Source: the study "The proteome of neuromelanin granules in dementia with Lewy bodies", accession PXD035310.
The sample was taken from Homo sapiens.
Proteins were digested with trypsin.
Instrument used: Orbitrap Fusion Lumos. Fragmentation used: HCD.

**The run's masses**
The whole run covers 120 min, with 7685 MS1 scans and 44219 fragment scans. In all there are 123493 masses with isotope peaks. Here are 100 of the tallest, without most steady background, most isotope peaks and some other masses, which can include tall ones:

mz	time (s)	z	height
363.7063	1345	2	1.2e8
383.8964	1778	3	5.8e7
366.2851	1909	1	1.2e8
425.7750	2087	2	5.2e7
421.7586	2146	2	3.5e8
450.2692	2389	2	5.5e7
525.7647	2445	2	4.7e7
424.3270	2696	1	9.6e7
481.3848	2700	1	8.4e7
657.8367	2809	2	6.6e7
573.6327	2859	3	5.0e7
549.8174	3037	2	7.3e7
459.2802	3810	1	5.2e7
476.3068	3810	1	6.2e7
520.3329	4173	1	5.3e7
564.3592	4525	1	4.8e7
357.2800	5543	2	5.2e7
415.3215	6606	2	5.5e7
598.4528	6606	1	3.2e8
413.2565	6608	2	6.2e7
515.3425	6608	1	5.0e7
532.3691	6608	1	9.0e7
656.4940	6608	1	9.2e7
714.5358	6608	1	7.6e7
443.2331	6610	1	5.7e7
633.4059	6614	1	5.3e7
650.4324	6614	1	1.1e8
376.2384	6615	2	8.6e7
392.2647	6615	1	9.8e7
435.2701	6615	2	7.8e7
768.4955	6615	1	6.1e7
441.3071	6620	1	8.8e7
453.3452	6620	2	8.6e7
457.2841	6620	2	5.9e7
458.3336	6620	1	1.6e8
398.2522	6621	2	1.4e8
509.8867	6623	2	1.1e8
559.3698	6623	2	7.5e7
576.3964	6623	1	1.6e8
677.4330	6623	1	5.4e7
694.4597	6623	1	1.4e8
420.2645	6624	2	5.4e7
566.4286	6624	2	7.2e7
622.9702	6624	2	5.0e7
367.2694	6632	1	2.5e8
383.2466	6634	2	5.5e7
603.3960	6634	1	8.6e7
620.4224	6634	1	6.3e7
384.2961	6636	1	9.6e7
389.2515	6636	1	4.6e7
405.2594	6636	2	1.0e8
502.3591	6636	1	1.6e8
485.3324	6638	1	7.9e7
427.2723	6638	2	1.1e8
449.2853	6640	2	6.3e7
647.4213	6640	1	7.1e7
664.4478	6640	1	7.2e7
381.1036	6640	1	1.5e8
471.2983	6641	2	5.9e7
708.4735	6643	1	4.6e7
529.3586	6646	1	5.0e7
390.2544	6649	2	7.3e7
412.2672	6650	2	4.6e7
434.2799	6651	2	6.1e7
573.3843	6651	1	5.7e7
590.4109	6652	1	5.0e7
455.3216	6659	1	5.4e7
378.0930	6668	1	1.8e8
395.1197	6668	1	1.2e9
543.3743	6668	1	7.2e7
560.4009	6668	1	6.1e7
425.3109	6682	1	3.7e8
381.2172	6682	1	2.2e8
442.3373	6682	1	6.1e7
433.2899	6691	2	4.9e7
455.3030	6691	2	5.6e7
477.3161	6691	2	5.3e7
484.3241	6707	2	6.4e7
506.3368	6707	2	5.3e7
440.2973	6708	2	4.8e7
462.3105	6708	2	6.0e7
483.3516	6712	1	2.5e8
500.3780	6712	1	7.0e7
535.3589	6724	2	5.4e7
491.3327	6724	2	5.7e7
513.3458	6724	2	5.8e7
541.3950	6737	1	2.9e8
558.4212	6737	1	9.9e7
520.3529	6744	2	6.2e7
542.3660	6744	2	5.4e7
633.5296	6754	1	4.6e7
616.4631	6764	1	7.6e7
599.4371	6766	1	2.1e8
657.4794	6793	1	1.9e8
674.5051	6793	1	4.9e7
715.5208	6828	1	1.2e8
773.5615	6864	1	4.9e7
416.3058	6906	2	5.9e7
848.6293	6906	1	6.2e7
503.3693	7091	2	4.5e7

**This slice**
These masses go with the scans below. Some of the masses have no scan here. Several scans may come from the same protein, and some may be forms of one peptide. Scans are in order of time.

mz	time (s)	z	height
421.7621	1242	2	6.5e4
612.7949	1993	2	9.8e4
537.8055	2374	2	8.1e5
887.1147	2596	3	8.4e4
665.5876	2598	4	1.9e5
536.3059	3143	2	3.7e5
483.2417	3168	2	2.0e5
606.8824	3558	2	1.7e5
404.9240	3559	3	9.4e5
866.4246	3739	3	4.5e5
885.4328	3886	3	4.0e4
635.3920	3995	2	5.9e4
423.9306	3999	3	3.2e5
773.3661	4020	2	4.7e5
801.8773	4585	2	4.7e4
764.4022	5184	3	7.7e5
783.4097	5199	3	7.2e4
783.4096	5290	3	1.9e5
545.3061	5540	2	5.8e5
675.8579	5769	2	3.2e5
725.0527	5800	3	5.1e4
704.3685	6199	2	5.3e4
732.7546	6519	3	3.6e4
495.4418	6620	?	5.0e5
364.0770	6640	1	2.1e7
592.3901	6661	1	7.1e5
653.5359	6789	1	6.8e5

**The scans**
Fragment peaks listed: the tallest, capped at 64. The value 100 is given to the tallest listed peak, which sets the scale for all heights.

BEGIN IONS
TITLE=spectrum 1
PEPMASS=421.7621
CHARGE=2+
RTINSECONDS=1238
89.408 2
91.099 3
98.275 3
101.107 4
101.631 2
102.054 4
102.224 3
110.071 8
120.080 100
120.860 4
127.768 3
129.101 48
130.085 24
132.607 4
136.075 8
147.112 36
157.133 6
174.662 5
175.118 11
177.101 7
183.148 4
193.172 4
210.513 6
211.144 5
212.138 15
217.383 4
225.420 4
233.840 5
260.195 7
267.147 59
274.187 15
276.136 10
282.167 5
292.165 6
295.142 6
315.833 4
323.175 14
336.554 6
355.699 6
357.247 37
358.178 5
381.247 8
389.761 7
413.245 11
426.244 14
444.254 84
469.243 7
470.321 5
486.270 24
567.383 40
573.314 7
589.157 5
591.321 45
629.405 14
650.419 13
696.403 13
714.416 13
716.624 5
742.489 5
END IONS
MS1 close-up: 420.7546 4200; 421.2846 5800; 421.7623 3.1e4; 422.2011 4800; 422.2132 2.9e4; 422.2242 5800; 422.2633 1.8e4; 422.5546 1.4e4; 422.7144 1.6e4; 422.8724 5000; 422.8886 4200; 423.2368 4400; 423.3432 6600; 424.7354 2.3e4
Peak identities: 147.112 -> y1, 260.195 -> y2, 357.247 -> y3, 567.383 -> y5, 714.416 -> y6, 276.136 -> b2, 486.270 -> b4, 292.165 -> b5++, 696.403 -> b6, 129.101 -> y1-H2O, 130.085 -> y1-NH3, 650.419 -> y6-CH4SO, 212.138 -> b2-CH4SO, 469.243 -> b4-NH3, 101.107 -> a1, 389.761 -> prec-CH4SO++, 413.245 -> prec-NH3++, 358.178 -> int M(+15.99)PL
Rank 1: KM(+15.99)PLPLK - 99%
Source protein: Phenylalanine--tRNA ligase beta subunit (FARSB, Q9NSD9)

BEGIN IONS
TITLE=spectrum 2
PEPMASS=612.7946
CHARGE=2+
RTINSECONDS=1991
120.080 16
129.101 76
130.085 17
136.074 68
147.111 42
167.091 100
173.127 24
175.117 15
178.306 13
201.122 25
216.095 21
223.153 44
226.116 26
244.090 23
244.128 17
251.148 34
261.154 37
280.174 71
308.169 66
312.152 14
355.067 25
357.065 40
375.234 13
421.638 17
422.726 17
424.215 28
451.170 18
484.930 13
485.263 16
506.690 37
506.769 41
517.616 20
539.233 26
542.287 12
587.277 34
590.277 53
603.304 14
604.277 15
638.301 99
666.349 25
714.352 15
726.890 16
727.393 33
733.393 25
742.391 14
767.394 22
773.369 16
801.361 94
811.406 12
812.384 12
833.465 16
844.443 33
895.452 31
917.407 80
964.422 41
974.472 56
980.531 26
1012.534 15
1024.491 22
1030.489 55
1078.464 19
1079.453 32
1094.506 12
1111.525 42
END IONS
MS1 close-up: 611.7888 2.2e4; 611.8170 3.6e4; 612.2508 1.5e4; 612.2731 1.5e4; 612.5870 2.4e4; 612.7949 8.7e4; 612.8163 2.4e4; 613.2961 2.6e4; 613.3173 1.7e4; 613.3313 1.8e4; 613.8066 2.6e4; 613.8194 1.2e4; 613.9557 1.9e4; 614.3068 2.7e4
Peak identities: 147.111 -> y1, 261.154 -> y2, 424.215 -> y3, 587.277 -> y4, 917.407 -> y7, 1030.489 -> y8, 308.169 -> b2, 539.233 -> b4, 638.301 -> b5, 801.361 -> b6, 964.422 -> b7, 1078.464 -> b8, 129.101 -> y1-H2O, 130.085 -> y1-NH3, 244.128 -> y2-NH3, 167.091 -> a1, 280.174 -> a2, 773.369 -> a6, 604.277 -> prec-NH3++, 136.074 -> imm(Y)
Rank 1: H(+57.02)LC(+57.02)AVYYNK - 70% or (+57.02)-HLC(+57.02)AVYYNK - 15%
Source protein: Phenylalanine--tRNA ligase beta subunit (FARSB, Q9NSD9)

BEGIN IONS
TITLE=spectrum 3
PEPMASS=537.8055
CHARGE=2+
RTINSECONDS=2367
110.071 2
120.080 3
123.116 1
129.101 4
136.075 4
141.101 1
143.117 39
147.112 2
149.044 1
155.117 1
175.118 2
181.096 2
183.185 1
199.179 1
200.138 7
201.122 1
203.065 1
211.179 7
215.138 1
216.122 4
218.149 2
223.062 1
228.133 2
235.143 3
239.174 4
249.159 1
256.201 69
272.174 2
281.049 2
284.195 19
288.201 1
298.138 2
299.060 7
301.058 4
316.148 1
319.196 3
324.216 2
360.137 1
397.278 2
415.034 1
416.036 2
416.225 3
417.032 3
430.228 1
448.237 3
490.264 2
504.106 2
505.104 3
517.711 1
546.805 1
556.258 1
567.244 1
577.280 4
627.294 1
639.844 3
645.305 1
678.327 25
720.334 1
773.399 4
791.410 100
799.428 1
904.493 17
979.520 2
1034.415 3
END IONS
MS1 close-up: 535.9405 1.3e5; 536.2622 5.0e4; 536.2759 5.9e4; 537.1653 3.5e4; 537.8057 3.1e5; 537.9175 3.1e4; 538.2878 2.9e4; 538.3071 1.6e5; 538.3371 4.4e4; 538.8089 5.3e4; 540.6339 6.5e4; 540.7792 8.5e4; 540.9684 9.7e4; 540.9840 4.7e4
Peak identities: 147.112 -> y1, 218.149 -> y2, 319.196 -> y3, 448.237 -> y4, 577.280 -> y5, 678.327 -> y6, 791.410 -> y7, 904.493 -> y8, 284.195 -> b2, 397.278 -> b3, 129.101 -> y1-H2O, 200.138 -> y2-H2O, 201.122 -> y2-NH3, 430.228 -> y4-H2O, 773.399 -> y7-H2O, 143.117 -> a1, 256.201 -> a2, 215.138 -> int IT, 360.137 -> int TEE
Rank 1: (+57.02)-LIITEETAK - 85% or anything else - 15%
Source protein: Phenylalanine--tRNA ligase beta subunit (FARSB, Q9NSD9)

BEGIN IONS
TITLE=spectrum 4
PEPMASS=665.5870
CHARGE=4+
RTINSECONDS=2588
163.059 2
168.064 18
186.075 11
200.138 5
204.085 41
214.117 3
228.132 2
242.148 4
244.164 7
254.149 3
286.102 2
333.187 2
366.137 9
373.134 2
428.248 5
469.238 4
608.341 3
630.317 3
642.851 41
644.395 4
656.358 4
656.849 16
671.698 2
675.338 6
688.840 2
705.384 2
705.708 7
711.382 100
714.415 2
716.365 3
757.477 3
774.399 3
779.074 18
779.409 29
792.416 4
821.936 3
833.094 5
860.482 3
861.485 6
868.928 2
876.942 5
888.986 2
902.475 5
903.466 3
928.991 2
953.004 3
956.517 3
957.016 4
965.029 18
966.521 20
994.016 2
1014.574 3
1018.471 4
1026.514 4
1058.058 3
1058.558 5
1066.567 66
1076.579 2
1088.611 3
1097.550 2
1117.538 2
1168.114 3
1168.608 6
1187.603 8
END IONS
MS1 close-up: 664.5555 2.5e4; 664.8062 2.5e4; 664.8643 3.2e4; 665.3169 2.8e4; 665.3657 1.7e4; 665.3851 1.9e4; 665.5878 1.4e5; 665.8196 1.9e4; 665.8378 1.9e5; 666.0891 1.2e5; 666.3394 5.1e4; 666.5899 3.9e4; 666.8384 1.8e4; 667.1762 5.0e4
Peak identities: 644.395 -> y6, 757.477 -> y7, 1014.574 -> y9, 228.132 -> b2, 1026.514 -> b9-NH3, 200.138 -> a2, 168.064 -> HexNAc-2H2O oxonium, 186.075 -> HexNAc-H2O oxonium, 204.085 -> HexNAc oxonium, 366.137 -> HexHexNAc oxonium, 711.382 -> Y1+++, 779.074 -> Y2+++, 833.094 -> Y3+++, 965.029 -> Y0++, 1066.567 -> Y1++, 1168.114 -> Y2++, 779.409 -> Y2+++ 13C, 1168.608 -> Y2++ 13C
Rank 1: NLEKN(+730.26)STKQEILAALEK - 90%
Source protein: Prosaposin (PSAP, P07602)

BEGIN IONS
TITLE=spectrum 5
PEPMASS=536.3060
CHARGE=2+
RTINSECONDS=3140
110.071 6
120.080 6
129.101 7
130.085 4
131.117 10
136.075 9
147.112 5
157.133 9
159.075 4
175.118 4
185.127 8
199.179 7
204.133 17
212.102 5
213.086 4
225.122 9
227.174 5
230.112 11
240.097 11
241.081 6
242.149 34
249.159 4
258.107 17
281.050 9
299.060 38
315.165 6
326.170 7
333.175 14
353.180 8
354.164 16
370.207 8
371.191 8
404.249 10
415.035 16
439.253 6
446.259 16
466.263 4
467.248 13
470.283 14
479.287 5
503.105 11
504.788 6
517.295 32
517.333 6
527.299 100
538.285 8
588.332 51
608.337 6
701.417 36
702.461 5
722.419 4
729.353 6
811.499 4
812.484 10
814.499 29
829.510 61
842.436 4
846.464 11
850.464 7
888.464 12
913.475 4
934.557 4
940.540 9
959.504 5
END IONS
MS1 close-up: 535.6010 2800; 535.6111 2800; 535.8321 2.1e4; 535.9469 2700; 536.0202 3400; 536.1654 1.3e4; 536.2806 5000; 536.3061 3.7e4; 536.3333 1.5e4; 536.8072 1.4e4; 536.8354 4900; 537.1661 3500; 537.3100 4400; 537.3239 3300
Peak identities: 147.112 -> y1, 333.175 -> y2, 446.259 -> y3, 517.295 -> y4, 588.332 -> y5, 701.417 -> y6, 814.499 -> y7, 258.107 -> b2, 371.191 -> b3, 129.101 -> y1-H2O, 130.085 -> y1-NH3, 315.165 -> y2-H2O, 240.097 -> b2-H2O, 241.081 -> b2-NH3, 353.180 -> b3-H2O, 354.164 -> b3-NH3, 466.263 -> b4-H2O, 467.248 -> b4-NH3, 538.285 -> b5-NH3, 608.337 -> b6-H2O, 230.112 -> a2, 527.299 -> prec-H2O++, 157.133 -> int LA-CO, 185.127 -> int LA, 199.179 -> int IL-CO, 227.174 -> int IL
Rank 1: QEILAALE(+57.02)K - 75% or anything else - 25%
Source protein: Prosaposin (PSAP, P07602), if the peptide is right

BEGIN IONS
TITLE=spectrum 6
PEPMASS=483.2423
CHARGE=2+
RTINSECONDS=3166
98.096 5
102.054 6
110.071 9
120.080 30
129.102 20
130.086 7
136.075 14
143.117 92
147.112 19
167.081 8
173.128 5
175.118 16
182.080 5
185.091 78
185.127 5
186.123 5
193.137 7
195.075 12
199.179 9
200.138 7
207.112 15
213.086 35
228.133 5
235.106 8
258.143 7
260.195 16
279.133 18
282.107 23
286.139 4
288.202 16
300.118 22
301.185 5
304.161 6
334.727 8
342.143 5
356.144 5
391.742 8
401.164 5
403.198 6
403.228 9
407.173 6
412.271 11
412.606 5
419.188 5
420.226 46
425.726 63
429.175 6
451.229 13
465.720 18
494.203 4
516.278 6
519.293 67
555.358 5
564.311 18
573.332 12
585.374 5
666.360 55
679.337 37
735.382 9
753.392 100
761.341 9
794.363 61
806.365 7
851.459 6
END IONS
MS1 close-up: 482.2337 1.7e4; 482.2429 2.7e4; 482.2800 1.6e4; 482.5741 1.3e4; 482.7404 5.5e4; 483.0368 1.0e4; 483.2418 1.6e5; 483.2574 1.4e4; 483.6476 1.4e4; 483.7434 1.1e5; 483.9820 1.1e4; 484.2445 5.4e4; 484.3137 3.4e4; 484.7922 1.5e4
Peak identities: 147.112 -> y1, 260.195 -> y2, 420.226 -> y3, 519.293 -> y4, 666.360 -> y5, 753.392 -> y6, 425.726 -> y7++, 213.086 -> b2, 300.118 -> b3, 129.102 -> y1-H2O, 130.086 -> y1-NH3, 403.198 -> y3-NH3, 735.382 -> y6-H2O, 195.075 -> b2-H2O, 282.107 -> b3-H2O, 429.175 -> b4-H2O, 185.091 -> a2, 207.112 -> int SF-CO, 235.106 -> int SF, 407.173 -> int FVC(+57.02), 494.203 -> int SFVC(+57.02), 120.080 -> imm(F)
Rank 1: DPSFVC(+57.02)LK - 99%
Source protein: Prosaposin (PSAP, P07602)

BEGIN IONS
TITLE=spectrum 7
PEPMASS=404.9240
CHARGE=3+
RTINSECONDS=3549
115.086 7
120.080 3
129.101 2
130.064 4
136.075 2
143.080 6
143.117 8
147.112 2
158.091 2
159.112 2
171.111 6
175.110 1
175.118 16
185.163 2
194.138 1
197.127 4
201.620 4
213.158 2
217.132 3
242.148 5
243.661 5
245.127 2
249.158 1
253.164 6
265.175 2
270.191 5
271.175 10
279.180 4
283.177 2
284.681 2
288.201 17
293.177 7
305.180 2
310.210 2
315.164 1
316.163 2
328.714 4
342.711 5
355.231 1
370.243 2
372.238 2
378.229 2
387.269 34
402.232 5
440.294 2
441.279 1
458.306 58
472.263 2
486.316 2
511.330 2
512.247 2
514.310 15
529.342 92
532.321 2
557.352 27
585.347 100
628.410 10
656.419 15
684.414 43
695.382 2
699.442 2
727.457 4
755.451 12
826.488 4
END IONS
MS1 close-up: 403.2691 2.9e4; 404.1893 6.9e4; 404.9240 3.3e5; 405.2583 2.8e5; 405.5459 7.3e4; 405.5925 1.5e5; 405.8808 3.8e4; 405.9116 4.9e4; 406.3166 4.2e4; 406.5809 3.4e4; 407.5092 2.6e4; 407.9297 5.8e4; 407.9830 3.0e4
Peak identities: 175.118 -> y1, 288.201 -> y2, 387.269 -> y3, 194.138 -> y3++, 458.306 -> y4, 529.342 -> y5, 265.175 -> y5++, 628.410 -> y6, 699.442 -> y7, 270.191 -> b2, 514.310 -> b4, 585.347 -> b5, 293.177 -> b5++, 684.414 -> b6, 342.711 -> b6++, 755.451 -> b7, 378.229 -> b7++, 826.488 -> b8, 158.091 -> y1-NH3, 271.175 -> y2-NH3, 370.243 -> y3-NH3, 440.294 -> y4-H2O, 441.279 -> y4-NH3, 253.164 -> b2-NH3, 486.316 -> a4, 557.352 -> a5, 656.419 -> a6, 727.457 -> a7, 115.086 -> int AA-CO, 143.080 -> int AA, 143.117 -> int AV-CO, 171.111 -> int AV, 185.163 -> int VL-CO, 213.158 -> int VL, 217.132 -> int PF-CO, 242.148 -> int AVA, 245.127 -> int PF, 316.163 -> int PFA, 355.231 -> int AAVL, 472.263 -> int RPFA, 120.080 -> imm(F)
Rank 1: IRPFAVAAVLR - 99%
Source protein: Phenylalanine--tRNA ligase beta subunit (FARSB, Q9NSD9)

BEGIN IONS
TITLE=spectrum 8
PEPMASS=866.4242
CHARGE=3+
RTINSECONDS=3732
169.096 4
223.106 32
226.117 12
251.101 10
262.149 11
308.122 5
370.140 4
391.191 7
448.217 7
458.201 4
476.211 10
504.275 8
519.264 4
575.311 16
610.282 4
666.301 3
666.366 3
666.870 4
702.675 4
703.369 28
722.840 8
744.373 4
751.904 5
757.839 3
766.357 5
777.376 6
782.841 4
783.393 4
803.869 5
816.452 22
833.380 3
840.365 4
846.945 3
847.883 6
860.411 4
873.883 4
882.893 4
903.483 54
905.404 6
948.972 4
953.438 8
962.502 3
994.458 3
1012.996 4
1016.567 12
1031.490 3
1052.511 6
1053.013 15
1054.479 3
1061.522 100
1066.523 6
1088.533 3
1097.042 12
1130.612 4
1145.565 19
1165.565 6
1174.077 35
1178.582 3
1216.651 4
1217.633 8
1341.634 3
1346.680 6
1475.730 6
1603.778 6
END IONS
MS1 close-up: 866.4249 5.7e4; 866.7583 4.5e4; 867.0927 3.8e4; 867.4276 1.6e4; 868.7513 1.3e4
Peak identities: 262.149 -> y2, 391.191 -> y3, 504.275 -> y4, 575.311 -> y5, 703.369 -> y6, 816.452 -> y7, 903.483 -> y8, 1016.567 -> y9, 1130.612 -> y10, 1217.633 -> y11, 1346.680 -> y12, 1475.730 -> y13, 1603.778 -> y14, 948.972 -> y17++, 1012.996 -> y19++, 1061.522 -> y20++, 1097.042 -> y21++, 1145.565 -> y22++, 1174.077 -> y23++, 251.101 -> b2, 308.122 -> b3, 476.211 -> b5, 847.883 -> b17++, 1052.511 -> y20-H2O++, 1053.013 -> y20-NH3++, 1088.533 -> y21-NH3++, 1165.565 -> y23-NH3++, 458.201 -> b5-H2O, 882.893 -> b18-NH3++, 223.106 -> a2, 448.217 -> a5, 860.411 -> prec-H2O+++, 169.096 -> int PA, 226.117 -> int GPA, 519.264 -> int PGAGHV
Rank 1: SYGPAPGAGHVQEESNLSLQALESR - 99%
Source protein: Aminoacyl tRNA synthase complex-interacting multifunctional protein 2 (AIMP2, Q13155)

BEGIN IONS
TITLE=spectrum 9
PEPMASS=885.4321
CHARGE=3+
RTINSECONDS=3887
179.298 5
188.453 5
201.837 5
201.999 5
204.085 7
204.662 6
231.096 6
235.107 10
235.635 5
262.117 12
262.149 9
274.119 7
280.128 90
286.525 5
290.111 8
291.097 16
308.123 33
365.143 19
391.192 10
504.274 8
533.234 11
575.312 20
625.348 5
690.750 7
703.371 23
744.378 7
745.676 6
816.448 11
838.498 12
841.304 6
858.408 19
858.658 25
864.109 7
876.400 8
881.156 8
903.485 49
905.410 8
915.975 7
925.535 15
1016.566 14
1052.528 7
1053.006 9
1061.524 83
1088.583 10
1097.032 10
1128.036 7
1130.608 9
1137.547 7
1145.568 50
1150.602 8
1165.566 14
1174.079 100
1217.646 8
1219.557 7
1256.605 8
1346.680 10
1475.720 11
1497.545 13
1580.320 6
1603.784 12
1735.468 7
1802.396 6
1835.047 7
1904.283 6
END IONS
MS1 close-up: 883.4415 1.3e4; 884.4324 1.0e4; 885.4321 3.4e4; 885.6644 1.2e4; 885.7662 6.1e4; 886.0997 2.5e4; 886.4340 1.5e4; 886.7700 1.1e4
Relative to scan 8, this peptide measures about 57.02 Da heavier. The peaks in common include that scan's y11, y12, y13, y14, y20++, y21++, y22++ and y23++. Moved by the same mass, divided by the ion's charge: that scan's b2 to 308.123, b3 to 365.143, b5 to 533.234, b17++ to 876.400.
Peak identities: 262.149 -> y2, 391.192 -> y3, 504.274 -> y4, 575.312 -> y5, 703.371 -> y6, 816.448 -> y7, 903.485 -> y8, 1016.566 -> y9, 1130.608 -> y10, 1217.646 -> y11, 1346.680 -> y12, 1475.720 -> y13, 1603.784 -> y14, 1061.524 -> y20++, 1097.032 -> y21++, 1145.568 -> y22++, 1174.079 -> y23++, 308.123 -> b2, 365.143 -> b3, 533.234 -> b5, 876.400 -> b17++, 1052.528 -> y20-H2O++, 1053.006 -> y20-NH3++, 1165.566 -> y23-NH3++, 290.111 -> b2-H2O, 280.128 -> a2
Rank 1: (+57.02)-SYGPAPGAGHVQEESNLSLQALESR - 65% or anything else - 35%
Source protein: Aminoacyl tRNA synthase complex-interacting multifunctional protein 2 (AIMP2, Q13155), if the peptide is right

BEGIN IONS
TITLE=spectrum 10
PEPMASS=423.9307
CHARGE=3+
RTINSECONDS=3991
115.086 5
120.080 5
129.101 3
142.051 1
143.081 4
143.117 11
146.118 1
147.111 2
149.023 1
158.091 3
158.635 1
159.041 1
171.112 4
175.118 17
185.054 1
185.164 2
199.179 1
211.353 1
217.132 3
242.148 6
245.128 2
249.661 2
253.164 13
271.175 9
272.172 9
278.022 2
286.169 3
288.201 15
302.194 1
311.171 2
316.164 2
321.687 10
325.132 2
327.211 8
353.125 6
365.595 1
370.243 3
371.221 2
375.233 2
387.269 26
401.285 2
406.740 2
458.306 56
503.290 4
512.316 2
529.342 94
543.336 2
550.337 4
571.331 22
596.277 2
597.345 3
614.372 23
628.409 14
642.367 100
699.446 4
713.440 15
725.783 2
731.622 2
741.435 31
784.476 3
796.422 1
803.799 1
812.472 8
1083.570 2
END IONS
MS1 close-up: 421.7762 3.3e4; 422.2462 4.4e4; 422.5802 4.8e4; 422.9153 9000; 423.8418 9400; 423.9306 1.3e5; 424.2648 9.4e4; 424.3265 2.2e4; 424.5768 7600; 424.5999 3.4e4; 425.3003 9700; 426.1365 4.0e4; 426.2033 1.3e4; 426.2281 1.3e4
Against scan 7, the neutral mass is about 57.02 Da heavier. Shared peaks include scan 7's y1, y2, y3, y4, y5, y6 and y7. Shifted by that mass, divided by the ion's charge: scan 7's b2 to 327.211, b4 to 571.331, b5 to 642.367, b5++ to 321.687, b6 to 741.435.
Peak identities: 175.118 -> y1, 288.201 -> y2, 387.269 -> y3, 458.306 -> y4, 529.342 -> y5, 628.409 -> y6, 699.446 -> y7, 550.337 -> y10++, 171.112 -> b1, 327.211 -> b2, 571.331 -> b4, 286.169 -> b4++, 642.367 -> b5, 321.687 -> b5++, 741.435 -> b6, 371.221 -> b6++, 812.472 -> b7, 406.740 -> b7++, 158.091 -> y1-NH3, 271.175 -> y2-NH3, 370.243 -> y3-NH3, 512.316 -> y5-NH3, 143.117 -> a1, 543.336 -> a4, 614.372 -> a5, 713.440 -> a6, 784.476 -> a7, 115.086 -> int AA-CO, 143.081 -> int AA, 217.132 -> int PF-CO, 242.148 -> int AVA, 245.128 -> int PF, 316.164 -> int PFA, 120.080 -> imm(F)
Rank 1: (+57.02)-IRPFAVAAVLR - 90%
Source protein: Phenylalanine--tRNA ligase beta subunit (FARSB, Q9NSD9)

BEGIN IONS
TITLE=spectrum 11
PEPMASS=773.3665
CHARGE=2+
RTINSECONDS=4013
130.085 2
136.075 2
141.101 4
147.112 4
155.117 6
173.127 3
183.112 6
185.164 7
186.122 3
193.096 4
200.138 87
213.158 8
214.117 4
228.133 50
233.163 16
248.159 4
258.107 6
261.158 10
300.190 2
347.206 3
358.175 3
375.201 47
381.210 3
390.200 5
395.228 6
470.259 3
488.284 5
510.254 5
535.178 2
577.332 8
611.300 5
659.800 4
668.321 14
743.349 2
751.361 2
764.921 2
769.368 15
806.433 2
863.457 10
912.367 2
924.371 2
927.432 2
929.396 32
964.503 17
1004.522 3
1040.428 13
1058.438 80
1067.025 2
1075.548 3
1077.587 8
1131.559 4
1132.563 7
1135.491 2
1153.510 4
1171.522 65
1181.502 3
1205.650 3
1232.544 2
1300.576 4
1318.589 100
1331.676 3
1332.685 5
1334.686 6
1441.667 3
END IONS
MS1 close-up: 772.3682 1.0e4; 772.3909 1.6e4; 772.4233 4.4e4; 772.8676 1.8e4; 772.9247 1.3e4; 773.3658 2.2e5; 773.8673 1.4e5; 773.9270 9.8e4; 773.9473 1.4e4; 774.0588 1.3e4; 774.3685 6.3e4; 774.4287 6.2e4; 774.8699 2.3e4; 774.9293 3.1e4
Peak identities: 147.112 -> y1, 248.159 -> y2, 395.228 -> y3, 510.254 -> y4, 611.300 -> y5, 668.321 -> y6, 769.368 -> y7, 929.396 -> y8, 1058.438 -> y9, 1171.522 -> y10, 1318.589 -> y11, 659.800 -> y11++, 228.133 -> b2, 375.201 -> b3, 488.284 -> b4, 130.085 -> y1-NH3, 751.361 -> y7-H2O, 912.367 -> y8-NH3, 1040.428 -> y9-H2O, 1153.510 -> y10-H2O, 1300.576 -> y11-H2O, 358.175 -> b3-NH3, 200.138 -> a2, 347.206 -> a3, 233.163 -> int IF-CO, 261.158 -> int IF, 390.200 -> int FIE
Rank 1: NIFIEC(+57.02)TGTDFTK - 99%
Source protein: Phenylalanine--tRNA ligase beta subunit (FARSB, Q9NSD9)
Probably mixed in: VLEQLTGQTPVFSK (2+), giving 213.158 -> b2, 381.210 -> y3, 470.259 -> b4, 577.332 -> y5, 806.433 -> y7, 863.457 -> y8, 964.503 -> y9, 1077.587 -> y10, 1205.650 -> y11, 1334.686 -> y12

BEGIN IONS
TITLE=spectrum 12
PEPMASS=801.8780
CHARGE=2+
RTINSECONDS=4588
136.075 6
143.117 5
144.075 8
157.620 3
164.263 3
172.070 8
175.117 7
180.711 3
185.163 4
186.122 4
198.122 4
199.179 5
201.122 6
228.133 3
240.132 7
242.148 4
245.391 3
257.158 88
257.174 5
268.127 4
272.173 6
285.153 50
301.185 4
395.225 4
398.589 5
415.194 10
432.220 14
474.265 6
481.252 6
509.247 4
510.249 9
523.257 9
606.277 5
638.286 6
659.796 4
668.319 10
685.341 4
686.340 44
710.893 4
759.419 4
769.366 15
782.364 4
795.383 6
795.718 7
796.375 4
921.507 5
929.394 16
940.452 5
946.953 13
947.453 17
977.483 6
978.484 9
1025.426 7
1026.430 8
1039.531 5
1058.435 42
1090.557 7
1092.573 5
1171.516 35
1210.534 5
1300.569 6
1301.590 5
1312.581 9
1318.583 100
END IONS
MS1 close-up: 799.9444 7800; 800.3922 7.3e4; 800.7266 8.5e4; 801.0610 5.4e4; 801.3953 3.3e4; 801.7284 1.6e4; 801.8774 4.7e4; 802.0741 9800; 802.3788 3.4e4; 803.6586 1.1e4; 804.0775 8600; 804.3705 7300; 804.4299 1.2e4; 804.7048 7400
Against scan 11, the neutral mass is about 57.02 Da heavier. Shared peaks include that scan's y4, y6, y7, y8, y9, y10, y11 and y11++. Shifted by that mass: that scan's b2 to 285.153, b3 to 432.220.
Peak identities: 395.225 -> y3, 510.249 -> y4, 668.319 -> y6, 769.366 -> y7, 929.394 -> y8, 1058.435 -> y9, 1171.516 -> y10, 1318.583 -> y11, 659.796 -> y11++, 172.070 -> b1, 285.153 -> b2, 432.220 -> b3, 1300.569 -> y11-H2O, 268.127 -> b2-NH3, 415.194 -> b3-NH3, 144.075 -> a1, 257.158 -> a2
Rank 1: (+57.02)-NIFIEC(+57.02)TGTDFTK - 70% or anything else - 30%
Source protein: Phenylalanine--tRNA ligase beta subunit (FARSB, Q9NSD9), if the peptide is right

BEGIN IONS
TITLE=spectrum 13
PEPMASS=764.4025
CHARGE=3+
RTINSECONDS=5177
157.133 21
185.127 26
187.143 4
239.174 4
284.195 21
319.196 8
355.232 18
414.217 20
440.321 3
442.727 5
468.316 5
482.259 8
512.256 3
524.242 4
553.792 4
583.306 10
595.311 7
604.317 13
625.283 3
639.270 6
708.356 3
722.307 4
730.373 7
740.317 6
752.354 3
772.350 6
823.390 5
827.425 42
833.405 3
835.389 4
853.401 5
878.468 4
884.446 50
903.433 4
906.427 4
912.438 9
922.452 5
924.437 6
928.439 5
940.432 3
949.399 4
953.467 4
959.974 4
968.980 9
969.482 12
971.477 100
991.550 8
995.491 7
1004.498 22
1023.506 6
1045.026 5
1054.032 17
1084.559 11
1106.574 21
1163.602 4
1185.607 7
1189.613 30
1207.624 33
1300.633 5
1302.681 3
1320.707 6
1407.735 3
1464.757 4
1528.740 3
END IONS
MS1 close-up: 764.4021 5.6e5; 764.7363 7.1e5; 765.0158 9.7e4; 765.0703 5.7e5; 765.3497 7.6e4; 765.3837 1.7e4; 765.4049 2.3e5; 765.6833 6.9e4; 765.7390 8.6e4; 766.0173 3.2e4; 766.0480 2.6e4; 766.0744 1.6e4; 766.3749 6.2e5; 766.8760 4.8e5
Peak identities: 319.196 -> y3, 482.259 -> y4, 583.306 -> y5, 730.373 -> y6, 827.425 -> y7, 414.217 -> y7++, 884.446 -> y8, 442.727 -> y8++, 971.477 -> y9, 1084.559 -> y10, 1185.607 -> y11, 1300.633 -> y12, 1528.740 -> y14, 833.405 -> y15++, 912.438 -> y17++, 968.980 -> y18++, 1004.498 -> y19++, 1054.032 -> y20++, 185.127 -> b2, 284.195 -> b3, 355.232 -> b4, 468.316 -> b5, 878.468 -> b9, 991.550 -> b10, 1106.574 -> b11, 553.792 -> b11++, 1207.624 -> b12, 604.317 -> b12++, 1320.707 -> b13, 1407.735 -> b14, 1464.757 -> b15, 953.467 -> y9-H2O, 903.433 -> y17-H2O++, 959.974 -> y18-H2O++, 995.491 -> y19-H2O++, 1045.026 -> y20-H2O++, 1189.613 -> b12-H2O, 595.311 -> b12-H2O++, 157.133 -> a2, 440.321 -> a5, 969.482 -> y18++ 13C
Rank 1: ALVAIGTHDLDTLSGPFTYTAK - 99%
Source protein: Phenylalanine--tRNA ligase beta subunit (FARSB, Q9NSD9)

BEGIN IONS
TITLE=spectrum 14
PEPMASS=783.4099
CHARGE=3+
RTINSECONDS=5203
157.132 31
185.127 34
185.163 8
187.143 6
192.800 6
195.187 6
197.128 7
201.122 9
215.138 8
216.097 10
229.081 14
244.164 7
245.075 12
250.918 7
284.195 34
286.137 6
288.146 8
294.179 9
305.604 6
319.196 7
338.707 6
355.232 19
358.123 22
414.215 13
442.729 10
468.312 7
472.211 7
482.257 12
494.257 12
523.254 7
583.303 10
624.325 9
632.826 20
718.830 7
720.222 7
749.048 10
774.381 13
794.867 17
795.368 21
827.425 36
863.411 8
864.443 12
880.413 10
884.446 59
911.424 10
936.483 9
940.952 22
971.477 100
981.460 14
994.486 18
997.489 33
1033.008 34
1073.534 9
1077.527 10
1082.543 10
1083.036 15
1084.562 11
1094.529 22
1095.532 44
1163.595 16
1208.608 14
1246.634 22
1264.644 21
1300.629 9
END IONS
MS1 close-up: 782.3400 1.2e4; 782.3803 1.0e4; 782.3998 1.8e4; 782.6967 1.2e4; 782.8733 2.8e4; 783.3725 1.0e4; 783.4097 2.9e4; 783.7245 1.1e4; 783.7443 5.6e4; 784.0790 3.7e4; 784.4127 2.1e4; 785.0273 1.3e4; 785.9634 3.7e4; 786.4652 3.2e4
Relative to scan 13, this peptide measures about 57.02 Da heavier. Shared peaks include that scan's y5, y7, y7++, y8, y8++, y9, y10 and y12. Shifted by that mass, divided by the ion's charge: that scan's b11 to 1163.595, b12 to 1264.644, b12++ to 632.826, y17++ to 940.952, y18++ to 997.489.
Peak identities: 319.196 -> y3, 482.257 -> y4, 583.303 -> y5, 827.425 -> y7, 414.215 -> y7++, 884.446 -> y8, 442.729 -> y8++, 971.477 -> y9, 1084.562 -> y10, 1300.629 -> y12, 940.952 -> y17++, 997.489 -> y18++, 1033.008 -> y19++, 1082.543 -> y20++, 185.127 -> b2, 284.195 -> b3, 355.232 -> b4, 468.312 -> b5, 1163.595 -> b11, 1264.644 -> b12, 632.826 -> b12++, 201.122 -> y2-NH3, 1073.534 -> y20-H2O++, 1246.634 -> b12-H2O, 157.132 -> a2, 187.143 -> int TL-CO, 197.128 -> int TL-H2O, 215.138 -> int TL, 1083.036 -> y20++ 13C
Rank 1: ALVAIGTH(+57.02)DLDTLSGPFTYTAK - 55% or ALVAIGTHD(+57.02)LDTLSGPFTYTAK - 15% or anything else - 30%
Source protein: Phenylalanine--tRNA ligase beta subunit (FARSB, Q9NSD9), if the peptide is right

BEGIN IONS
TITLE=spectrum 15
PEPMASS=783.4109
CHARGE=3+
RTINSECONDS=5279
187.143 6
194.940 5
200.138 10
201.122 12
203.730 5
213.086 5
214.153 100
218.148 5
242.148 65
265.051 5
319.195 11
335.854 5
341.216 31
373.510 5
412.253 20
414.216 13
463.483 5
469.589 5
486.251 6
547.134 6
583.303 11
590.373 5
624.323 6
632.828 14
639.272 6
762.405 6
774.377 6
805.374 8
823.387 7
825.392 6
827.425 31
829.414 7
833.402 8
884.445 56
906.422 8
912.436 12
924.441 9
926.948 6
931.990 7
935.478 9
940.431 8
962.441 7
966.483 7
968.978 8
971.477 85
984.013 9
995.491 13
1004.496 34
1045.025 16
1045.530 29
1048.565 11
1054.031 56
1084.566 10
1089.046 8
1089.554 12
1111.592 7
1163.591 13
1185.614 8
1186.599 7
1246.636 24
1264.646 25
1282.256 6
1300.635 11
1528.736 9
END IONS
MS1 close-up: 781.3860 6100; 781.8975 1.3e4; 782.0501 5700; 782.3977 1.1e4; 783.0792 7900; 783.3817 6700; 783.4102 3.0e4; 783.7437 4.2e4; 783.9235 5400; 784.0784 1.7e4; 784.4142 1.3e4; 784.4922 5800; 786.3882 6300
Against scan 13, the neutral mass is about 57.03 Da heavier. Recurring here: that scan's y11, y12, y14, y15++, y17++, y18++, y19++ and y20++. Shifted by that mass: that scan's b2 to 242.148, b3 to 341.216, b4 to 412.253, b9 to 935.478, b10 to 1048.565.
Peak identities: 218.148 -> y2, 319.195 -> y3, 583.303 -> y5, 827.425 -> y7, 414.216 -> y7++, 884.445 -> y8, 971.477 -> y9, 1084.566 -> y10, 1185.614 -> y11, 1300.635 -> y12, 1528.736 -> y14, 833.402 -> y15++, 912.436 -> y17++, 968.978 -> y18++, 1004.496 -> y19++, 1054.031 -> y20++, 242.148 -> b2, 341.216 -> b3, 412.253 -> b4, 935.478 -> b9, 1048.565 -> b10, 1163.591 -> b11, 1264.646 -> b12, 632.828 -> b12++, 200.138 -> y2-H2O, 201.122 -> y2-NH3, 995.491 -> y19-H2O++, 1045.025 -> y20-H2O++, 1045.530 -> y20-NH3++, 1246.636 -> b12-H2O, 214.153 -> a2
Rank 1: (+57.02)-ALVAIGTHDLDTLSGPFTYTAK - 55% or anything else - 45%
Source protein: Phenylalanine--tRNA ligase beta subunit (FARSB, Q9NSD9), if the peptide is right

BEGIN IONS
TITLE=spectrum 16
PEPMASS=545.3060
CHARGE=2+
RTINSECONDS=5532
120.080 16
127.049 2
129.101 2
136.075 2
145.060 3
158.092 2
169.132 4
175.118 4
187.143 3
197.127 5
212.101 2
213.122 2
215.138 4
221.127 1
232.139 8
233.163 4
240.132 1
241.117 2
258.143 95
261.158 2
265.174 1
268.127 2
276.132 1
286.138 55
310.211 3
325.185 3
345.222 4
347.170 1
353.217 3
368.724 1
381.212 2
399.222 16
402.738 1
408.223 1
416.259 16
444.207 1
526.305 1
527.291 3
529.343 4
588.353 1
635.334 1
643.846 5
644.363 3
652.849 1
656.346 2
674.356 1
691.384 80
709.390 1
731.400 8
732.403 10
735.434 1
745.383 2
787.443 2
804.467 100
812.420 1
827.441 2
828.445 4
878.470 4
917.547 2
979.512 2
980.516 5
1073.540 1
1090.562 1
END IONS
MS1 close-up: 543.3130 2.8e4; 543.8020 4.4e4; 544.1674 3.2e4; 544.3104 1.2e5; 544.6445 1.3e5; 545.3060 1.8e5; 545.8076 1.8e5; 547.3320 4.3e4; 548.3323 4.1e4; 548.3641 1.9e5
Peak identities: 175.118 -> y1, 232.139 -> y2, 345.222 -> y3, 416.259 -> y4, 691.384 -> y6, 804.467 -> y7, 402.738 -> y7++, 917.547 -> y8, 286.138 -> b2, 399.222 -> b3, 745.383 -> b6, 158.092 -> y1-NH3, 527.291 -> y5-NH3, 787.443 -> y7-NH3, 268.127 -> b2-H2O, 381.212 -> b3-H2O, 145.060 -> a1, 258.143 -> a2, 233.163 -> int LF-CO, 261.158 -> int LF, 276.132 -> int FQ, 347.170 -> int FQA, 120.080 -> imm(F)
Rank 1: (+57.02)-DLLFQALGR - 65% or D(+57.02)LLFQALGR - 25% or anything else - 10%
Source protein: Phenylalanine--tRNA ligase beta subunit (FARSB, Q9NSD9)

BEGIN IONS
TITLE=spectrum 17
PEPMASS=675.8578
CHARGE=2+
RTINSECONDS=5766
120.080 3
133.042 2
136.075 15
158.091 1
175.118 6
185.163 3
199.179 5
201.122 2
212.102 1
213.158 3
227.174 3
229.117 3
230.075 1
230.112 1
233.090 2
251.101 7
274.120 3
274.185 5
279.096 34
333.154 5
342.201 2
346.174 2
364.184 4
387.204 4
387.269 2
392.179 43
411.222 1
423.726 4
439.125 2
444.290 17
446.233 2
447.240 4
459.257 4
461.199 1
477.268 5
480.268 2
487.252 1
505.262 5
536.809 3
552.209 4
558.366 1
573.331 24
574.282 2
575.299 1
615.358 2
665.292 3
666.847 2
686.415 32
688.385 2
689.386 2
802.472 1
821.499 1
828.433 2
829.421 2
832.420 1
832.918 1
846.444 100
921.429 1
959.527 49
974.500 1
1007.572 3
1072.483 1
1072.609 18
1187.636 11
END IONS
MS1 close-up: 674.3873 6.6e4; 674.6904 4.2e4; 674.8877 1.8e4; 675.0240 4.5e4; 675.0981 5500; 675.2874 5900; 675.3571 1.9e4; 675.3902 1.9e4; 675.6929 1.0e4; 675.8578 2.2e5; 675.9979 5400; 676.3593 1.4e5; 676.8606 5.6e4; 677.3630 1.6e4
Peak identities: 175.118 -> y1, 274.185 -> y2, 387.269 -> y3, 444.290 -> y4, 573.331 -> y5, 686.415 -> y6, 846.444 -> y7, 423.726 -> y7++, 959.527 -> y8, 480.268 -> y8++, 1072.609 -> y9, 536.809 -> y9++, 1187.636 -> y10, 279.096 -> b2, 392.179 -> b3, 505.262 -> b4, 665.292 -> b5, 158.091 -> y1-NH3, 828.433 -> y7-H2O, 829.421 -> y7-NH3, 487.252 -> b4-H2O, 251.101 -> a2, 364.184 -> a3, 477.268 -> a4, 666.847 -> prec-H2O++, 185.163 -> int LV-CO, 199.179 -> int LL-CO, 201.122 -> int DL-CO, 213.158 -> int LV, 227.174 -> int LL, 229.117 -> int DL, 274.120 -> int LC(+57.02), 342.201 -> int DLL, 387.204 -> int LLC(+57.02), 133.042 -> imm(C(cam)), 136.075 -> imm(Y)
Rank 1: YDLLC(+57.02)LEGLVR - 99%
Source protein: Phenylalanine--tRNA ligase beta subunit (FARSB, Q9NSD9)

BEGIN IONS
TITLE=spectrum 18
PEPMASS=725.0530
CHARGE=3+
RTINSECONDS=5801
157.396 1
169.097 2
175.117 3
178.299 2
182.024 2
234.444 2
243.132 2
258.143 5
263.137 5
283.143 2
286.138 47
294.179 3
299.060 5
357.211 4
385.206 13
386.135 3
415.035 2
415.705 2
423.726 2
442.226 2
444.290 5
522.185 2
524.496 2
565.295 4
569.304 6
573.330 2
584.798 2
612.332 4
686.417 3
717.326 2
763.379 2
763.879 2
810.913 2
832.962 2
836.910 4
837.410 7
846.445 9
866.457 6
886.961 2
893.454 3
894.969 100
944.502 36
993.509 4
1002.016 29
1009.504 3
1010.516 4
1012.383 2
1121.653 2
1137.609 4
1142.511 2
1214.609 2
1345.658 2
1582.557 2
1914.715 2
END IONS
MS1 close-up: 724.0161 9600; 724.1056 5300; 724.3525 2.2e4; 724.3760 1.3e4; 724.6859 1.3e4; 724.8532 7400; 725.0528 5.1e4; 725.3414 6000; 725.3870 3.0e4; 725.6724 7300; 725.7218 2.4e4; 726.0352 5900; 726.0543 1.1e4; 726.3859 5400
Relative to scan 17, this peptide measures about 822.44 Da heavier. The peaks in common include scan 17's y1, y4, y5, y6, y7 and y7++. Shifted by that mass: that scan's b3 to 1214.609 (b10 here).
Peak identities: 175.117 -> y1, 444.290 -> y4, 573.330 -> y5, 686.417 -> y6, 846.445 -> y7, 423.726 -> y7++, 894.969 -> y15++, 944.502 -> y16++, 1002.016 -> y17++, 286.138 -> b2, 385.206 -> b3, 1214.609 -> b10, 993.509 -> y17-NH3++, 258.143 -> a2, 357.211 -> a3, 169.097 -> int PA, 243.132 -> int LE, 717.326 -> int PANRYD
Rank 1: (+57.02)-IDVPANRYDLLC(+57.02)LEGLVR - 85% or anything else - 15%
Source protein: Phenylalanine--tRNA ligase beta subunit (FARSB, Q9NSD9)

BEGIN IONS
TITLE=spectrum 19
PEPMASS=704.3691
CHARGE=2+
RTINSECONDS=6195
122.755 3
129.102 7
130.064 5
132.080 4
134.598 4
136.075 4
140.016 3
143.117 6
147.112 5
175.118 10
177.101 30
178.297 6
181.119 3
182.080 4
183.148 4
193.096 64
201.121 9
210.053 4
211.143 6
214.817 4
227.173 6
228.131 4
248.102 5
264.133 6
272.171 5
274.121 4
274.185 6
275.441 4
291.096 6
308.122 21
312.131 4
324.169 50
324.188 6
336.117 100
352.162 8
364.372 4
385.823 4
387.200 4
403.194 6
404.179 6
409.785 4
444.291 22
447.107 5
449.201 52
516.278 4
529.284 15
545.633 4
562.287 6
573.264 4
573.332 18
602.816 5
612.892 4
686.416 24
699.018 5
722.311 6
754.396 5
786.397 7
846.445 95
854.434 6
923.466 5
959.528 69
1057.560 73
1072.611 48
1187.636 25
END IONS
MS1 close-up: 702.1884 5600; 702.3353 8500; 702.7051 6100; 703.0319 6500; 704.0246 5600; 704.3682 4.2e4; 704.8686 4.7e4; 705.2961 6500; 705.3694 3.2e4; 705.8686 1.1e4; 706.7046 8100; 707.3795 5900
Against scan 17, this peptide measures about 57.02 Da heavier. Recurring here: that scan's y2, y4, y5, y6, y7, y8, y9 and y10. Shifted by that mass: that scan's b2 to 336.117, b3 to 449.201, b4 to 562.287, b5 to 722.311.
Peak identities: 175.118 -> y1, 274.185 -> y2, 444.291 -> y4, 573.332 -> y5, 686.416 -> y6, 846.445 -> y7, 959.528 -> y8, 1072.611 -> y9, 1187.636 -> y10, 336.117 -> b2, 449.201 -> b3, 562.287 -> b4, 722.311 -> b5, 193.096 -> a1, 308.122 -> a2, 227.173 -> int LL, 274.121 -> int LC(+57.02), 387.200 -> int LLC(+57.02), 136.075 -> imm(Y)
Rank 1: (+57.02)-YDLLC(+57.02)LEGLVR - 85% or anything else - 15%
Source protein: Phenylalanine--tRNA ligase beta subunit (FARSB, Q9NSD9)

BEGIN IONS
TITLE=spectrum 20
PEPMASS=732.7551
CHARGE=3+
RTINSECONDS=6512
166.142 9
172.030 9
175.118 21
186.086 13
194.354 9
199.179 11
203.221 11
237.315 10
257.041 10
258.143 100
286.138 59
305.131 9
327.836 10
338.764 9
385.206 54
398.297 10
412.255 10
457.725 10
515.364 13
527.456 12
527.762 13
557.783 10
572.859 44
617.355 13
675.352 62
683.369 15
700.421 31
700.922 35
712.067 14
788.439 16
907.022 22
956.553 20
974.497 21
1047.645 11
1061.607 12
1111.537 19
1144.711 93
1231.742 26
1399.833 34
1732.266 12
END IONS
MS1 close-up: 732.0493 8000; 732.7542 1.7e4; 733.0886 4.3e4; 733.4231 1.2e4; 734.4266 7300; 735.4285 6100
Peak identities: 175.118 -> y1, 1144.711 -> y10, 572.859 -> y10++, 1231.742 -> y11, 1399.833 -> y13, 700.421 -> y13++, 286.138 -> b2, 385.206 -> b3, 683.369 -> b6, 258.143 -> a2, 186.086 -> int NA, 700.922 -> y13++ 13C
Rank 1: (+57.02)-DIVINANPASPPLSLLVLHR - 30% or D(+57.02)IVINANPASPPLSLLVLHR - 5% or anything else - 65%
Source protein: Aminoacyl tRNA synthase complex-interacting multifunctional protein 2 (AIMP2, Q13155), if the peptide is right

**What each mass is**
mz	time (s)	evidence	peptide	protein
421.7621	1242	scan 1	KM(+15.99)PLPLK	FARSB
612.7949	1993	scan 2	H(+57.02)LC(+57.02)AVYYNK (site uncertain)	FARSB
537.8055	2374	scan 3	(+57.02)-LIITEETAK	FARSB
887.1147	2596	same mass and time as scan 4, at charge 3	NLEKN(+730.26)STKQEILAALEK	PSAP
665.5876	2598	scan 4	NLEKN(+730.26)STKQEILAALEK	PSAP
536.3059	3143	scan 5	QEILAALE(+57.02)K (uncertain)	PSAP, if the peptide is right
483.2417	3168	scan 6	DPSFVC(+57.02)LK	PSAP
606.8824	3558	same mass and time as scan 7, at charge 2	IRPFAVAAVLR	FARSB
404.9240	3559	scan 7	IRPFAVAAVLR	FARSB
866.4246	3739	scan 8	SYGPAPGAGHVQEESNLSLQALESR	AIMP2
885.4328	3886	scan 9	(+57.02)-SYGPAPGAGHVQEESNLSLQALESR (uncertain)	AIMP2, if the peptide is right
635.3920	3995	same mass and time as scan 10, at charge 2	(+57.02)-IRPFAVAAVLR	FARSB
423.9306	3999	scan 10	(+57.02)-IRPFAVAAVLR	FARSB
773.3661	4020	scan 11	NIFIEC(+57.02)TGTDFTK	FARSB
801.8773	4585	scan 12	(+57.02)-NIFIEC(+57.02)TGTDFTK (uncertain)	FARSB, if the peptide is right
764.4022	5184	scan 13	ALVAIGTHDLDTLSGPFTYTAK	FARSB
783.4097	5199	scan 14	ALVAIGTH(+57.02)DLDTLSGPFTYTAK (uncertain)	FARSB, if the peptide is right
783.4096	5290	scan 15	(+57.02)-ALVAIGTHDLDTLSGPFTYTAK (uncertain)	FARSB, if the peptide is right
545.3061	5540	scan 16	(+57.02)-DLLFQALGR (site uncertain)	FARSB
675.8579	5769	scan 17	YDLLC(+57.02)LEGLVR	FARSB
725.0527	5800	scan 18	(+57.02)-IDVPANRYDLLC(+57.02)LEGLVR	FARSB
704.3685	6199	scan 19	(+57.02)-YDLLC(+57.02)LEGLVR	FARSB
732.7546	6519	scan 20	(+57.02)-DIVINANPASPPLSLLVLHR (only a guess)	AIMP2, if the peptide is right
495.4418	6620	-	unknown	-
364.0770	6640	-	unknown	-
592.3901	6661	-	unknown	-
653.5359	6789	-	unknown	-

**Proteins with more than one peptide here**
- Scans 1, 2, 3, 7, 10, 11, 13, 16, 17, 18 and 19: 9 peptides of Phenylalanine--tRNA ligase beta subunit (FARSB, Q9NSD9). These scans cover residues 9-17, 65-82, 108-127, 155-176, 250-262, 467-473 and 496-504 of its 589 residues. Scans 12, 14 and 15 may belong here too.
- Scans 4 and 6: 2 peptides of Prosaposin (PSAP, P07602). These scans cover residues 422-438 and 471-478 of its 524 residues. Scan 5 may belong here too.